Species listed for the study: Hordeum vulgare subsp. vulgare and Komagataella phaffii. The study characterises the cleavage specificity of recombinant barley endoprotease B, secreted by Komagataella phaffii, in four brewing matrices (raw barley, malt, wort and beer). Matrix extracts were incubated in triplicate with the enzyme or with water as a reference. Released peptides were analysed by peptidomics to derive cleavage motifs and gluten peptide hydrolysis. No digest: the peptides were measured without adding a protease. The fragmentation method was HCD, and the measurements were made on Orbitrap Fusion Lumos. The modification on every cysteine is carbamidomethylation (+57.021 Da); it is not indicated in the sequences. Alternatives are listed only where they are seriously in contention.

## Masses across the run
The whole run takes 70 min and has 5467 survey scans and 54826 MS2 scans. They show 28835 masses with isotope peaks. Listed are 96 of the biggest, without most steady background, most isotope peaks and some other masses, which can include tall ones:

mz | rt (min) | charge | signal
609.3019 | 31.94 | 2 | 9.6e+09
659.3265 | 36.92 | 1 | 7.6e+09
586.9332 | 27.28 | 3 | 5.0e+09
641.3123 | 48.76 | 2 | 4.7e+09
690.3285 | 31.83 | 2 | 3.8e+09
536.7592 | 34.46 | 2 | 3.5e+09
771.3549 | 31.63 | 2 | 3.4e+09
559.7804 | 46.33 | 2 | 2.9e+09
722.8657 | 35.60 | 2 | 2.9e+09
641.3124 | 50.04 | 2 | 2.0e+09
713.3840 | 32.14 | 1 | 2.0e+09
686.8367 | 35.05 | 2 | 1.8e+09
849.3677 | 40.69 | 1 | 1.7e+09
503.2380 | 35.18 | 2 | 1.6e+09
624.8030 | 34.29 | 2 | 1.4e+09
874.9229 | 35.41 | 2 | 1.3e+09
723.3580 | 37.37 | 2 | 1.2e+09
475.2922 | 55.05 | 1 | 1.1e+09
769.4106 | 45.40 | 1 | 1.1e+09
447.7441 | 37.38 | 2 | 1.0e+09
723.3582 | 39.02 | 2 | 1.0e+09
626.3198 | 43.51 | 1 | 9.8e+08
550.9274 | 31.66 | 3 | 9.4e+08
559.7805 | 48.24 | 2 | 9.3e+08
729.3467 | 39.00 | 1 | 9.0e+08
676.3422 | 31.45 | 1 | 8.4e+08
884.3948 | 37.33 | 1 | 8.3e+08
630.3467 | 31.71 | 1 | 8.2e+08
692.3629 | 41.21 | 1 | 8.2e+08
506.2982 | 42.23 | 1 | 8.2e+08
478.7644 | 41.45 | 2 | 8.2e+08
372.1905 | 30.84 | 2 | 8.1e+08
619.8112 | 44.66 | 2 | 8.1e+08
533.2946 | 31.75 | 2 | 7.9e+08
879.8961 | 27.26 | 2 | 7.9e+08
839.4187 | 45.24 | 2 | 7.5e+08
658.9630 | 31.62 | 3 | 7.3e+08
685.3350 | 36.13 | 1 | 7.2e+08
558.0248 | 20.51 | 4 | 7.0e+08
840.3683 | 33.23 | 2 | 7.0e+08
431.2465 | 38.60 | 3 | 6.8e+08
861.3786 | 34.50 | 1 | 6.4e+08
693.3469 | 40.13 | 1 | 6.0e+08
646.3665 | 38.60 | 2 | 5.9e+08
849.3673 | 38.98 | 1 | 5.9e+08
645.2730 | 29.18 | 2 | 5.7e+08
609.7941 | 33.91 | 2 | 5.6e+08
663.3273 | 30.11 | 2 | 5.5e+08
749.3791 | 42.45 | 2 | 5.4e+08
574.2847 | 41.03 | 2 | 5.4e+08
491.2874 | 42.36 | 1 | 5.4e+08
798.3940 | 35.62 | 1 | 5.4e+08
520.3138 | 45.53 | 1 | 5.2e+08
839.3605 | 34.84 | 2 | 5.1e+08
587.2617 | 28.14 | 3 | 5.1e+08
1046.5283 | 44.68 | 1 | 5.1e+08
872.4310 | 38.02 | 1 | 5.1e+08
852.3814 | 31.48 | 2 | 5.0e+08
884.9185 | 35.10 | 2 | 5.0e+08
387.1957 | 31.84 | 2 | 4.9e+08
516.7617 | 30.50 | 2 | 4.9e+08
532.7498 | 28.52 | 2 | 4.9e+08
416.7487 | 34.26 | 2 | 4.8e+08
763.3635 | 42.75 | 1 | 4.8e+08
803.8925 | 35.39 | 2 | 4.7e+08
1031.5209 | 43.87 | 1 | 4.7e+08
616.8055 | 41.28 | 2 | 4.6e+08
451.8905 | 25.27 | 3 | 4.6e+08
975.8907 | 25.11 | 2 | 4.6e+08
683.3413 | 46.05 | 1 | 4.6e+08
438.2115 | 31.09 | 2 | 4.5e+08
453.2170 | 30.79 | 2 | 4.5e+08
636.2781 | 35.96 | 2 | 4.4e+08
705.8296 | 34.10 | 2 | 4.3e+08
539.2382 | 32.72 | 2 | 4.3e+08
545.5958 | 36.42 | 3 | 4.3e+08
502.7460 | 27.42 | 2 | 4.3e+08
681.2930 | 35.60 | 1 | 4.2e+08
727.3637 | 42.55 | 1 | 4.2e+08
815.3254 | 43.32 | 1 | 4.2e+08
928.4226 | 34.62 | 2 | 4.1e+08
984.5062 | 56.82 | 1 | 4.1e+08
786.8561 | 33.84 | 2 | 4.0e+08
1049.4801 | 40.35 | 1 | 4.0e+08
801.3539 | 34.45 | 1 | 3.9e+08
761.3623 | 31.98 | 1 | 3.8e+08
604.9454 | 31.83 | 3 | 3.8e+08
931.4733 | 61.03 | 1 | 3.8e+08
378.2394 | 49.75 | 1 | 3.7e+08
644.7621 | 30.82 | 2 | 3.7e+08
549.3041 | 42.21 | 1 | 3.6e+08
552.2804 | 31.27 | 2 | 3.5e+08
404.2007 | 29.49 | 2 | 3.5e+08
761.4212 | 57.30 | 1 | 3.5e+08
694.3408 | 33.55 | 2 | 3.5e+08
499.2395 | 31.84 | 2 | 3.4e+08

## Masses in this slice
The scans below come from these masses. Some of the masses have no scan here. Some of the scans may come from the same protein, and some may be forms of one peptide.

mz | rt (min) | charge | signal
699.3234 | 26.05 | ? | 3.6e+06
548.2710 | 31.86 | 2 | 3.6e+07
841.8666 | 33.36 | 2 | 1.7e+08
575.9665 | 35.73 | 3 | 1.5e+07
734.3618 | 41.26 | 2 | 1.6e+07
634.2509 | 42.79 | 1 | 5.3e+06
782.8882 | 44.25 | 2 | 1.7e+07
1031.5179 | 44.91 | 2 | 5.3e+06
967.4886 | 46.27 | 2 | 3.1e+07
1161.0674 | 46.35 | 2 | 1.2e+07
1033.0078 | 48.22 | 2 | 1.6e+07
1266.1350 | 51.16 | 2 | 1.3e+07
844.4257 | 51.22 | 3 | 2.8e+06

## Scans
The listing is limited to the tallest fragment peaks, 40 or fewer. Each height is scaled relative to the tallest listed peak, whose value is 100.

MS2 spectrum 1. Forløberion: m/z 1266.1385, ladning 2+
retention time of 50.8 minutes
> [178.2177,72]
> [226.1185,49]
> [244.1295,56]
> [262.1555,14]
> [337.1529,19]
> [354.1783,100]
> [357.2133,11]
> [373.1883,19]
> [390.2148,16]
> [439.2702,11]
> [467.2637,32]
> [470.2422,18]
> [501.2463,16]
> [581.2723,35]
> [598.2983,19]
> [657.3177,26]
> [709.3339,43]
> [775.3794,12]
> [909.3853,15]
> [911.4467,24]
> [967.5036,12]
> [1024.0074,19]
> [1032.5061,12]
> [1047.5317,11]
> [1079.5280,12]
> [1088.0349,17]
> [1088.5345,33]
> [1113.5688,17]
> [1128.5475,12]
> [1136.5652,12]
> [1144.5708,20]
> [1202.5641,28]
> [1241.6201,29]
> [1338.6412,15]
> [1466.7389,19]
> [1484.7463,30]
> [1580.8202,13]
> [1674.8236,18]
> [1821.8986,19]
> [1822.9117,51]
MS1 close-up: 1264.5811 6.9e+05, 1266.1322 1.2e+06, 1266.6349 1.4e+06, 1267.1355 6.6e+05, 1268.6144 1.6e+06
Peak identities: y2 at 244.1295; y3 at 357.2133; y12 at 1484.7463; y15 at 1822.9117; b5 at 581.2723; b6 at 709.3339; b9 at 1047.5317; b10 at 1144.5708; b14 at 1674.8236; b15 at 1821.8986; b15²⁺ at 911.4467; b17²⁺ at 1024.0074; b18²⁺ at 1088.0349; y2-H2O at 226.1185; y4-H2O at 467.2637; y13-NH3 at 1580.8202; y16-NH3²⁺ at 967.5036; b18-NH3²⁺ at 1079.5280; PQQ internal at 354.1783; FPQ internal at 373.1883; PFPQ internal at 470.2422; FPQQ internal at 501.2463; PFPQQ internal at 598.2983; b18²⁺+i at 1088.5345
Candidate sequences:
1. (pyro)-QPFPQQPQLPHQHQFPQQLPQ [99%]
From: Bifunctional inhibitor/plant lipid transfer protein/seed storage helical domain-containing protein (A0A8I6W3I6, Hordeum vulgare)

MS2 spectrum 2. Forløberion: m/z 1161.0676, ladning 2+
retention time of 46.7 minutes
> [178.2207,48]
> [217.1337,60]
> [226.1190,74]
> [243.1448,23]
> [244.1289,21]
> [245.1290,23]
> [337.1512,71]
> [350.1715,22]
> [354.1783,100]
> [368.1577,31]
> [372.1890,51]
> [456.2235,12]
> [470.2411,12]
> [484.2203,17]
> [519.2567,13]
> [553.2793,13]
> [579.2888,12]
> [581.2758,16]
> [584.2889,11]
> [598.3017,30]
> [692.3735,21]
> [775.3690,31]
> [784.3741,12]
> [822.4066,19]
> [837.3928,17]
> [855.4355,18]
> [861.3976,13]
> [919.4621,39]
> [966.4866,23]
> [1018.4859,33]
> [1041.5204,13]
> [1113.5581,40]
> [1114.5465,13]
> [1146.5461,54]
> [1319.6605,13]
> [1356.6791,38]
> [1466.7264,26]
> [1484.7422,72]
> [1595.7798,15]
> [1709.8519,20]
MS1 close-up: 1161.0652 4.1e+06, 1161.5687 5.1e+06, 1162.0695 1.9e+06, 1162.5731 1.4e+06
Peak identities: y3 at 372.1890; y4 at 519.2567; y6 at 784.3741; y9 at 1146.5461; y12 at 1484.7422; y15²⁺ at 919.4621; y17²⁺ at 1041.5204; b3 at 337.1512; b4 at 484.2203; b5 at 581.2758; b7 at 837.3928; y3-H2O at 354.1783; y13-NH3 at 1595.7798; a4 at 456.2235; a5 at 553.2793; QPFP internal at 470.2411; PQQPQ internal at 579.2888; PFPQQ internal at 598.3017; PQQPQL internal at 692.3735; PHQHQF internal at 775.3690
Candidate sequences:
1. (pyro)-QQPFPQQPQLPHQHQFPQQ [98%]
From: Bifunctional inhibitor/plant lipid transfer protein/seed storage helical domain-containing protein (A0A8I6W3I6, Hordeum vulgare)

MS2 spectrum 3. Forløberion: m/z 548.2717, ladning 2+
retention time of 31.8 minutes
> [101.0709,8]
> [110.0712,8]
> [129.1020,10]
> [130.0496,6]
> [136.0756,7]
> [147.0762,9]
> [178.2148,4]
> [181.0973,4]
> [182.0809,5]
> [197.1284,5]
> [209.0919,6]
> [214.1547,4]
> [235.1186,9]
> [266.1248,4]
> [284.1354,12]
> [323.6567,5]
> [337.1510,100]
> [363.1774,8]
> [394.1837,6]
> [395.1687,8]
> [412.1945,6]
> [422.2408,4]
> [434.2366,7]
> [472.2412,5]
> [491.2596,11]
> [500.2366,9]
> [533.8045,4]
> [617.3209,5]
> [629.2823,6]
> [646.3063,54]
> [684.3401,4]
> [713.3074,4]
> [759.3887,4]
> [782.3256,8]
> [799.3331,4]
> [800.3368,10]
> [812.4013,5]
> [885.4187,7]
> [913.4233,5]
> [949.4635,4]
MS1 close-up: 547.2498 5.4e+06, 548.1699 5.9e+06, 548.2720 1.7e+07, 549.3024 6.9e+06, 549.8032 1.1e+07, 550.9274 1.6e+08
Peak identities: y1 at 147.0762; y2 at 284.1354; y3 at 412.1945; y5 at 646.3063; y5²⁺ at 323.6567; y6 at 759.3887; b2 at 209.0919; b3 at 337.1510; b6 at 684.3401; b7 at 812.4013; b8 at 949.4635; y1-NH3 at 130.0496; y2-H2O at 266.1248; y3-H2O at 394.1837; y3-NH3 at 395.1687; y5-NH3 at 629.2823; a2 at 181.0973; PH internal at 235.1186; PHQ internal at 363.1774; PHQH internal at 500.2366; immonium Q at 101.0709; immonium H at 110.0712
Candidate sequences:
1. (pyro)-QPQLPHQHQ [95%]
From: Bifunctional inhibitor/plant lipid transfer protein/seed storage helical domain-containing protein (A0A8I6W3I6, Hordeum vulgare)

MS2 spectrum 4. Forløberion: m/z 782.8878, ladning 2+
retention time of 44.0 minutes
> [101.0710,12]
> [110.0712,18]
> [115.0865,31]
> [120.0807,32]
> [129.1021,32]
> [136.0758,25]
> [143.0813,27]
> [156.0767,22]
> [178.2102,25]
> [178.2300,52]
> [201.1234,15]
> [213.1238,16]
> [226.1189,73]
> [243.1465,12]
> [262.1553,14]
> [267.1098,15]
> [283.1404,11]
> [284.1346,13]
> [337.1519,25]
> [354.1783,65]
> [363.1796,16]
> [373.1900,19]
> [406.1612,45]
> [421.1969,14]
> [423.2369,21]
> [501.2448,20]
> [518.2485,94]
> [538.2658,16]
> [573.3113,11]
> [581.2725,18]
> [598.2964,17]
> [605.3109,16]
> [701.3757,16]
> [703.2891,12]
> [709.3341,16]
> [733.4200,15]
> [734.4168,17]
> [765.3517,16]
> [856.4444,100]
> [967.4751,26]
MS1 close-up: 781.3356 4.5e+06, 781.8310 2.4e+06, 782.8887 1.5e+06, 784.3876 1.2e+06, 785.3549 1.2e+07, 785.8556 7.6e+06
Against scan 1, this peptide measures about 966.50 Da lighter. The peaks in common include scan 1's b5 and b6. Moved by the same mass: scan 1's y12 to 518.2485 (y4 here).
Peak identities: y1 at 156.0767; y2 at 284.1346; y3 at 421.1969; y4 at 518.2485; y7 at 856.4444; y10²⁺ at 605.3109; b5 at 581.2725; b6 at 709.3341; y2-NH3 at 267.1098; y8-NH3 at 967.4751; PQQ internal at 354.1783; PHQ internal at 363.1796; FPQ internal at 373.1900; FPQQ internal at 501.2448; PQLPH internal at 573.3113; PFPQQ internal at 598.2964; PQLPHQ internal at 701.3757; immonium Q at 101.0710; immonium H at 110.0712; immonium F at 120.0807
Candidate sequences:
1. (pyro)-QPFPQQPQLPHQH [99%]
From: Bifunctional inhibitor/plant lipid transfer protein/seed storage helical domain-containing protein (A0A8I6W3I6, Hordeum vulgare)

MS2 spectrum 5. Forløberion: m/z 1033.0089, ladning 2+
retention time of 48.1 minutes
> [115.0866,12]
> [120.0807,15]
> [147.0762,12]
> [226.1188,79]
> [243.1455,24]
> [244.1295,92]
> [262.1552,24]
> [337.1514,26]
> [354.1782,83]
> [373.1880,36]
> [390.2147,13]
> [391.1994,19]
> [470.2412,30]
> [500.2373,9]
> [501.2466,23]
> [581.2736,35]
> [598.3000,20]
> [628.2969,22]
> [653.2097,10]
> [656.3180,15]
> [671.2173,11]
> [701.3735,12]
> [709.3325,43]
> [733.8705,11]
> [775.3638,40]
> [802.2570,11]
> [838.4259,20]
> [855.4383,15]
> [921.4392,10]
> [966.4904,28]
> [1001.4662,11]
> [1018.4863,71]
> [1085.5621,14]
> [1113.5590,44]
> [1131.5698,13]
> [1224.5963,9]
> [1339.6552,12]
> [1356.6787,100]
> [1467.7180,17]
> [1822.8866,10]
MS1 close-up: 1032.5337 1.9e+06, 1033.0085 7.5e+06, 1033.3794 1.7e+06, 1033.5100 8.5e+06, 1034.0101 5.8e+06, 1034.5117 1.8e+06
Relative to scan 1, the neutral mass is about 466.26 Da lighter. Recurring here: scan 1's b5, b6 and y2. Shifted by that mass: scan 1's y12 to 1018.4863 (y8 here), y15 to 1356.6787 (y11 here).
Peak identities: y1 at 147.0762; y2 at 244.1295; y3 at 391.1994; y5 at 656.3180; y7 at 921.4392; y8 at 1018.4863; y9 at 1131.5698; y11 at 1356.6787; y14²⁺ at 855.4383; b5 at 581.2736; b6 at 709.3325; y2-H2O at 226.1188; y3-H2O at 373.1880; y4-H2O at 501.2466; y8-NH3 at 1001.4662; y11-NH3 at 1339.6552; y12-NH3 at 1467.7180; PQQ internal at 354.1782; PFPQ internal at 470.2412; PHQH internal at 500.2373; PFPQQ internal at 598.3000; PHQHQ internal at 628.2969; PQLPHQ internal at 701.3735; PHQHQF internal at 775.3638; immonium F at 120.0807
Candidate sequences:
1. (pyro)-QPFPQQPQLPHQHQFPQ [99%]
From: Bifunctional inhibitor/plant lipid transfer protein/seed storage helical domain-containing protein (A0A8I6W3I6, Hordeum vulgare)

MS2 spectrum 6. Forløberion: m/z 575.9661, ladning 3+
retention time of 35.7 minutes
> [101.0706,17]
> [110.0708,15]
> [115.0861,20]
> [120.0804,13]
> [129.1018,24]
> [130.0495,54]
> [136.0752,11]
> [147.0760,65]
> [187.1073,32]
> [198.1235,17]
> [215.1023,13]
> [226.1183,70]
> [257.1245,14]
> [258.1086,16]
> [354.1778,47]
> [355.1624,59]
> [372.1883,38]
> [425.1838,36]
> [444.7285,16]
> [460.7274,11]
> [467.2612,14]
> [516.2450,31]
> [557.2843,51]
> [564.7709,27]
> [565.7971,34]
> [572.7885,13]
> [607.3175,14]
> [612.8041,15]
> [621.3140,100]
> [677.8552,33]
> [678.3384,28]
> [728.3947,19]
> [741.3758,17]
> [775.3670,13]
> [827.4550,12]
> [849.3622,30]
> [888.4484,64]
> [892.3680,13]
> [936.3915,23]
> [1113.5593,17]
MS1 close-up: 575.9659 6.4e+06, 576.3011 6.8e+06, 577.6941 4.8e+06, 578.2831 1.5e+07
Peak identities: y1 at 147.0760; y3 at 372.1883; b6 at 741.3758; b7 at 888.4484; b7²⁺ at 444.7285; b9 at 1113.5593; b9²⁺ at 557.2843; b10²⁺ at 621.3140; b11²⁺ at 677.8552; y1-NH3 at 130.0495; y2-H2O at 257.1245; y2-NH3 at 258.1086; y3-H2O at 354.1778; y3-NH3 at 355.1624; y4-H2O at 467.2612; b10-NH3²⁺ at 612.8041; PQ-CO internal at 198.1235; PQ internal at 226.1183; PHQHQF internal at 775.3670; immonium Q at 101.0706; immonium H at 110.0708; immonium F at 120.0804
Candidate sequences:
1. LPHQHQFPQQLPQQ [90%]
From: Bifunctional inhibitor/plant lipid transfer protein/seed storage helical domain-containing protein (A0A8I6W3I6, Hordeum vulgare)

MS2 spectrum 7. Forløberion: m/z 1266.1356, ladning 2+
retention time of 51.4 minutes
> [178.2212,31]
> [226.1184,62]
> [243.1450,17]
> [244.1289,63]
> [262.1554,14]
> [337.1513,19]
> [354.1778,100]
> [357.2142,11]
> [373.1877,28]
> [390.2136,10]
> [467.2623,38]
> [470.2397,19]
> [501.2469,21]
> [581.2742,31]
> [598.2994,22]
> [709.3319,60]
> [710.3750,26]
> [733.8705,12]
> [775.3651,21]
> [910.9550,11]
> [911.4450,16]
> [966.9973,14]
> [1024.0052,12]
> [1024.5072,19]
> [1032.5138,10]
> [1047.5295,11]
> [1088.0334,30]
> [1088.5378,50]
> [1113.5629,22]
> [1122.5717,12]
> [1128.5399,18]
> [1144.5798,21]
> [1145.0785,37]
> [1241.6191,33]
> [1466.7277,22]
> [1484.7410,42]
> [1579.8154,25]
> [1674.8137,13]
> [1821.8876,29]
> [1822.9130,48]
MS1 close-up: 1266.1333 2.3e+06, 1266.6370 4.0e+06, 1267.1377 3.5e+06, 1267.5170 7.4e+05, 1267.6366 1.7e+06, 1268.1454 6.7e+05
Same precursor as scan 1. Recurring here: that scan's b14, b15, b15²⁺, b17²⁺, b18²⁺, y2, y3 and y12.
Peak identities: y2 at 244.1289; y3 at 357.2142; y9 at 1122.5717; y12 at 1484.7410; b5 at 581.2742; b6 at 709.3319; b9 at 1047.5295; b10 at 1144.5798; b14 at 1674.8137; b15 at 1821.8876; b15²⁺ at 911.4450; b17²⁺ at 1024.0052; b18²⁺ at 1088.0334; y2-H2O at 226.1184; y4-H2O at 467.2623; PQQ internal at 354.1778; FPQ internal at 373.1877; PFPQ internal at 470.2397; FPQQ internal at 501.2469; PFPQQ internal at 598.2994; PHQHQF internal at 775.3651; b17²⁺+i at 1024.5072; b18²⁺+i at 1088.5378
Candidate sequences:
1. (pyro)-QPFPQQPQLPHQHQFPQQLPQ [99%]
From: Bifunctional inhibitor/plant lipid transfer protein/seed storage helical domain-containing protein (A0A8I6W3I6, Hordeum vulgare)

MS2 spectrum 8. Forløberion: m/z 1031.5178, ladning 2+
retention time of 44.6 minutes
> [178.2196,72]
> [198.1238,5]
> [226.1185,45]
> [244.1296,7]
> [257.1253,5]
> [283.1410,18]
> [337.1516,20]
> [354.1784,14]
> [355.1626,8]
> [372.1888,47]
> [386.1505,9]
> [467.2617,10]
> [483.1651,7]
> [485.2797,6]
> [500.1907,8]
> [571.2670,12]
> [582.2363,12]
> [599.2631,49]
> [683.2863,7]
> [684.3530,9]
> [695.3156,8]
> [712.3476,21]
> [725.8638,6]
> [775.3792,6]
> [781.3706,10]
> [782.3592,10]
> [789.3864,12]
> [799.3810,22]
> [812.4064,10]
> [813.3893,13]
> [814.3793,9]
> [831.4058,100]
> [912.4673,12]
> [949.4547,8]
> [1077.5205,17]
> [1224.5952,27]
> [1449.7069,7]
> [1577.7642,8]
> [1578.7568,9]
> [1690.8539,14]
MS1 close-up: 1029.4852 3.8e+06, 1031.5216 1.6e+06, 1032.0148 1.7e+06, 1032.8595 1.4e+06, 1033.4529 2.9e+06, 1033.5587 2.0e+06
Relative to scan 3, this peptide measures about 966.49 Da heavier. Shared peaks include that scan's b3, b6 and b7.
Peak identities: y3 at 372.1888; b3 at 337.1516; b6 at 684.3530; b7 at 812.4064; b9 at 1077.5205; b10 at 1224.5952; b12 at 1449.7069; b13 at 1577.7642; b13²⁺ at 789.3864; b14 at 1690.8539; y2-H2O at 257.1253; y3-H2O at 354.1784; y3-NH3 at 355.1626; y4-H2O at 467.2617; b13+i at 1578.7568
Candidate sequences:
1. (pyro)-QPQLPHQHQFPQQLPQQ [99%]
From: Bifunctional inhibitor/plant lipid transfer protein/seed storage helical domain-containing protein (A0A8I6W3I6, Hordeum vulgare)

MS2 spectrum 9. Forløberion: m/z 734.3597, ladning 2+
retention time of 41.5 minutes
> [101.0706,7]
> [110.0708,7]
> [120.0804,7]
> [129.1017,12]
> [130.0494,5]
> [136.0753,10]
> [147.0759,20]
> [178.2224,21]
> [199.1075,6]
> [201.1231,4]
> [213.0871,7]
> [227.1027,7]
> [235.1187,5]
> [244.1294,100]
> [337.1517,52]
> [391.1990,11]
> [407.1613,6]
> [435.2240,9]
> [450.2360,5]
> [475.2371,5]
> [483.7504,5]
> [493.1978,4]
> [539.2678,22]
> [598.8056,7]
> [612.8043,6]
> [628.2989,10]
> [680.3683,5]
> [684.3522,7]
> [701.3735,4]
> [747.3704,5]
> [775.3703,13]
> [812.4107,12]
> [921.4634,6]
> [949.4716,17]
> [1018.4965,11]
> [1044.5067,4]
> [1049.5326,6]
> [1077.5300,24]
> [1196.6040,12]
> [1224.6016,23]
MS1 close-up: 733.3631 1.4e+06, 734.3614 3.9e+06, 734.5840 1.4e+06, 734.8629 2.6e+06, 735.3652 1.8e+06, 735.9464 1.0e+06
Compared with scan 3, this peptide measures about 372.18 Da heavier. Shared peaks include scan 3's b3, b6, b7, b8 and y1. Shifted by that mass: that scan's y5 to 1018.4965 (y8 here).
Peak identities: y1 at 147.0759; y2 at 244.1294; y3 at 391.1990; y8 at 1018.4965; b3 at 337.1517; b4 at 450.2360; b6 at 684.3522; b7 at 812.4107; b8 at 949.4716; b8²⁺ at 475.2371; b9 at 1077.5300; b9²⁺ at 539.2678; b10 at 1224.6016; b10²⁺ at 612.8043; y1-NH3 at 130.0494; y2-NH3 at 227.1027; a9 at 1049.5326; a10 at 1196.6040; PH internal at 235.1187; PHQHQ internal at 628.2989; PQLPHQ internal at 701.3735; PHQHQF internal at 775.3703; immonium Q at 101.0706; immonium H at 110.0708; immonium F at 120.0804
Candidate sequences:
1. (pyro)-QPQLPHQHQFPQ [99%]
From: Bifunctional inhibitor/plant lipid transfer protein/seed storage helical domain-containing protein (A0A8I6W3I6, Hordeum vulgare)

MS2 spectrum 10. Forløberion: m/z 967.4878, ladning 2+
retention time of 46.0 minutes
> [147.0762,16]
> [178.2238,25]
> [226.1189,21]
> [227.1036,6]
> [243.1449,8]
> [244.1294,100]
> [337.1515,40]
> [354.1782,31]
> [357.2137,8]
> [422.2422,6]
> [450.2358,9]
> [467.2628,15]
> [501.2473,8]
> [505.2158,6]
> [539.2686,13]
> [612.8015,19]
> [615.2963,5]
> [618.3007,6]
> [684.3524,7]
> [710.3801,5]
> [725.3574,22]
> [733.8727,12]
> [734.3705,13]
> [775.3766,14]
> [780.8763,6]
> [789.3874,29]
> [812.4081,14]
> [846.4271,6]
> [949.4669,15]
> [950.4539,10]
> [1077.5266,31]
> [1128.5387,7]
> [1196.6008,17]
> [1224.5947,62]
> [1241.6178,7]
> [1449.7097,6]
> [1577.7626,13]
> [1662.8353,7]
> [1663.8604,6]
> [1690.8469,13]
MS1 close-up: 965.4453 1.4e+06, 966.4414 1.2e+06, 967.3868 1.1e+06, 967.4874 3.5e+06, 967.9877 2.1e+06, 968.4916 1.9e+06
Relative to scan 8, the neutral mass is about 128.06 Da lighter. The peaks in common include that scan's b6, b7, b9, b10, b12, b13, b13²⁺ and b14. Moved by the same mass: that scan's y3 to 244.1294 (y2 here).
Peak identities: y1 at 147.0762; y2 at 244.1294; y3 at 357.2137; y6 at 710.3801; b3 at 337.1515; b4 at 450.2358; b6 at 684.3524; b7 at 812.4081; b8 at 949.4669; b9 at 1077.5266; b9²⁺ at 539.2686; b10 at 1224.5947; b10²⁺ at 612.8015; b12 at 1449.7097; b12²⁺ at 725.3574; b13 at 1577.7626; b13²⁺ at 789.3874; b14 at 1690.8469; y2-H2O at 226.1189; y2-NH3 at 227.1036; y4-H2O at 467.2628; b13-NH3²⁺ at 780.8763; a4 at 422.2422; a10 at 1196.6008; PQQ internal at 354.1782; QFPQ internal at 501.2473
Candidate sequences:
1. (pyro)-QPQLPHQHQFPQQLPQ [99%]
From: Bifunctional inhibitor/plant lipid transfer protein/seed storage helical domain-containing protein (A0A8I6W3I6, Hordeum vulgare)

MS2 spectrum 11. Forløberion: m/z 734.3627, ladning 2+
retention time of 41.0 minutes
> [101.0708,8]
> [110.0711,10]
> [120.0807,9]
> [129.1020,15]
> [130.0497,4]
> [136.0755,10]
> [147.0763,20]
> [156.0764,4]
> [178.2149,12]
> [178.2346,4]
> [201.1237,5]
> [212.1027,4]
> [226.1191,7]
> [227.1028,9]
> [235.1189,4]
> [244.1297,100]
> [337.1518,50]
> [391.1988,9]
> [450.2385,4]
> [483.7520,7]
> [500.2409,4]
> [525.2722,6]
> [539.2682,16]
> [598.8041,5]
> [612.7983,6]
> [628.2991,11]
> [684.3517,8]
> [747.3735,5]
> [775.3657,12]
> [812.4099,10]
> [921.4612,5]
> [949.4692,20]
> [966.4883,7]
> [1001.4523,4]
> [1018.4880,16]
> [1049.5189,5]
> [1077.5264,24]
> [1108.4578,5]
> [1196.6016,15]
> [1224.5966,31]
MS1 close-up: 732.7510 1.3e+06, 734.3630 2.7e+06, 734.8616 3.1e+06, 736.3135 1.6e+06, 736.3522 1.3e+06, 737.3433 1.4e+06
Same precursor as scan 9. Recurring here: that scan's b9, b9²⁺, b10, b10²⁺, y1, y2, y3 and y8.
Peak identities: y1 at 147.0763; y2 at 244.1297; y3 at 391.1988; y8 at 1018.4880; b3 at 337.1518; b4 at 450.2385; b6 at 684.3517; b7 at 812.4099; b8 at 949.4692; b9 at 1077.5264; b9²⁺ at 539.2682; b10 at 1224.5966; b10²⁺ at 612.7983; y1-NH3 at 130.0497; y2-H2O at 226.1191; y2-NH3 at 227.1028; y8-NH3 at 1001.4523; a10 at 1196.6016; PH internal at 235.1189; PHQH internal at 500.2409; PHQHQ internal at 628.2991; PHQHQF internal at 775.3657; immonium Q at 101.0708; immonium H at 110.0711; immonium F at 120.0807
Candidate sequences:
1. (pyro)-QPQLPHQHQFPQ [99%]
From: Bifunctional inhibitor/plant lipid transfer protein/seed storage helical domain-containing protein (A0A8I6W3I6, Hordeum vulgare)

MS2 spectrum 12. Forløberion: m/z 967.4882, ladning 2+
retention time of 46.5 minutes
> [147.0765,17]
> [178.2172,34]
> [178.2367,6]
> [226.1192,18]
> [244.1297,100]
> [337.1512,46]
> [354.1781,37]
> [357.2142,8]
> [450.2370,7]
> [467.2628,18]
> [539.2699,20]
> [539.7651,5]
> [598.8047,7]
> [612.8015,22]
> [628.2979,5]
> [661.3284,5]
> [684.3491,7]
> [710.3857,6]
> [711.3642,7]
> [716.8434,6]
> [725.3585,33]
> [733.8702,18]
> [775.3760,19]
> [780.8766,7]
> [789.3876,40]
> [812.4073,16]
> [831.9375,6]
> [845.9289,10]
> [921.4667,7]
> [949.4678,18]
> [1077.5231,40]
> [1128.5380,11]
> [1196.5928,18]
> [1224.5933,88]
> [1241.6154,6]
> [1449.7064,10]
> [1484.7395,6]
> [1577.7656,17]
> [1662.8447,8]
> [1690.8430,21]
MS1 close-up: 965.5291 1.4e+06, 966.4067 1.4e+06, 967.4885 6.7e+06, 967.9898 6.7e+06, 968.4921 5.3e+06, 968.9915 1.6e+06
The same precursor as scan 10. Shared peaks include scan 10's b12²⁺, b13, b13²⁺, b14, y1, y2, y3 and y6.
Peak identities: y1 at 147.0765; y2 at 244.1297; y3 at 357.2142; y6 at 710.3857; y12 at 1484.7395; b3 at 337.1512; b4 at 450.2370; b6 at 684.3491; b7 at 812.4073; b8 at 949.4678; b9 at 1077.5231; b9²⁺ at 539.2699; b10 at 1224.5933; b10²⁺ at 612.8015; b11²⁺ at 661.3284; b12 at 1449.7064; b12²⁺ at 725.3585; b13 at 1577.7656; b13²⁺ at 789.3876; b14 at 1690.8430; b14²⁺ at 845.9289; y2-H2O at 226.1192; y4-H2O at 467.2628; b12-NH3²⁺ at 716.8434; b13-NH3²⁺ at 780.8766; a8 at 921.4667; a10 at 1196.5928; a14 at 1662.8447; PQQ internal at 354.1781; PHQHQ internal at 628.2979
Candidate sequences:
1. (pyro)-QPQLPHQHQFPQQLPQ [99%]
From: Bifunctional inhibitor/plant lipid transfer protein/seed storage helical domain-containing protein (A0A8I6W3I6, Hordeum vulgare)

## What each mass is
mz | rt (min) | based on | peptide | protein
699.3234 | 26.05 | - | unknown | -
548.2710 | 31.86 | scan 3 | (pyro)-QPQLPHQHQ | Bifunctional inhibitor/plant lipid transfer protein/seed storage helical domain-containing protein (A0A8I6W3I6)
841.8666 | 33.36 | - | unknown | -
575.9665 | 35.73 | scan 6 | LPHQHQFPQQLPQQ | Bifunctional inhibitor/plant lipid transfer protein/seed storage helical domain-containing protein (A0A8I6W3I6)
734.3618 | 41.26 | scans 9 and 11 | (pyro)-QPQLPHQHQFPQ | Bifunctional inhibitor/plant lipid transfer protein/seed storage helical domain-containing protein (A0A8I6W3I6)
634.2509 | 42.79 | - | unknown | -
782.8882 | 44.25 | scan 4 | (pyro)-QPFPQQPQLPHQH | Bifunctional inhibitor/plant lipid transfer protein/seed storage helical domain-containing protein (A0A8I6W3I6)
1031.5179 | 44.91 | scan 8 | (pyro)-QPQLPHQHQFPQQLPQQ | Bifunctional inhibitor/plant lipid transfer protein/seed storage helical domain-containing protein (A0A8I6W3I6)
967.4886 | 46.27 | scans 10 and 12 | (pyro)-QPQLPHQHQFPQQLPQ | Bifunctional inhibitor/plant lipid transfer protein/seed storage helical domain-containing protein (A0A8I6W3I6)
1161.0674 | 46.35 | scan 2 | (pyro)-QQPFPQQPQLPHQHQFPQQ | Bifunctional inhibitor/plant lipid transfer protein/seed storage helical domain-containing protein (A0A8I6W3I6)
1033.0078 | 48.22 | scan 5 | (pyro)-QPFPQQPQLPHQHQFPQ | Bifunctional inhibitor/plant lipid transfer protein/seed storage helical domain-containing protein (A0A8I6W3I6)
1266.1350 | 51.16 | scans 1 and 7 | (pyro)-QPFPQQPQLPHQHQFPQQLPQ | Bifunctional inhibitor/plant lipid transfer protein/seed storage helical domain-containing protein (A0A8I6W3I6)
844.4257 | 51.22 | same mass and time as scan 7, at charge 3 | (pyro)-QPFPQQPQLPHQHQFPQQLPQ | Bifunctional inhibitor/plant lipid transfer protein/seed storage helical domain-containing protein (A0A8I6W3I6)

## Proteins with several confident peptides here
- Scans 1, 2, 3, 4, 5, 6, 7, 8, 9, 10, 11 and 12: 9 peptides of Bifunctional inhibitor/plant lipid transfer protein/seed storage helical domain-containing protein (A0A8I6W3I6, Hordeum vulgare). These scans cover residues 67-89 of its 274 residues.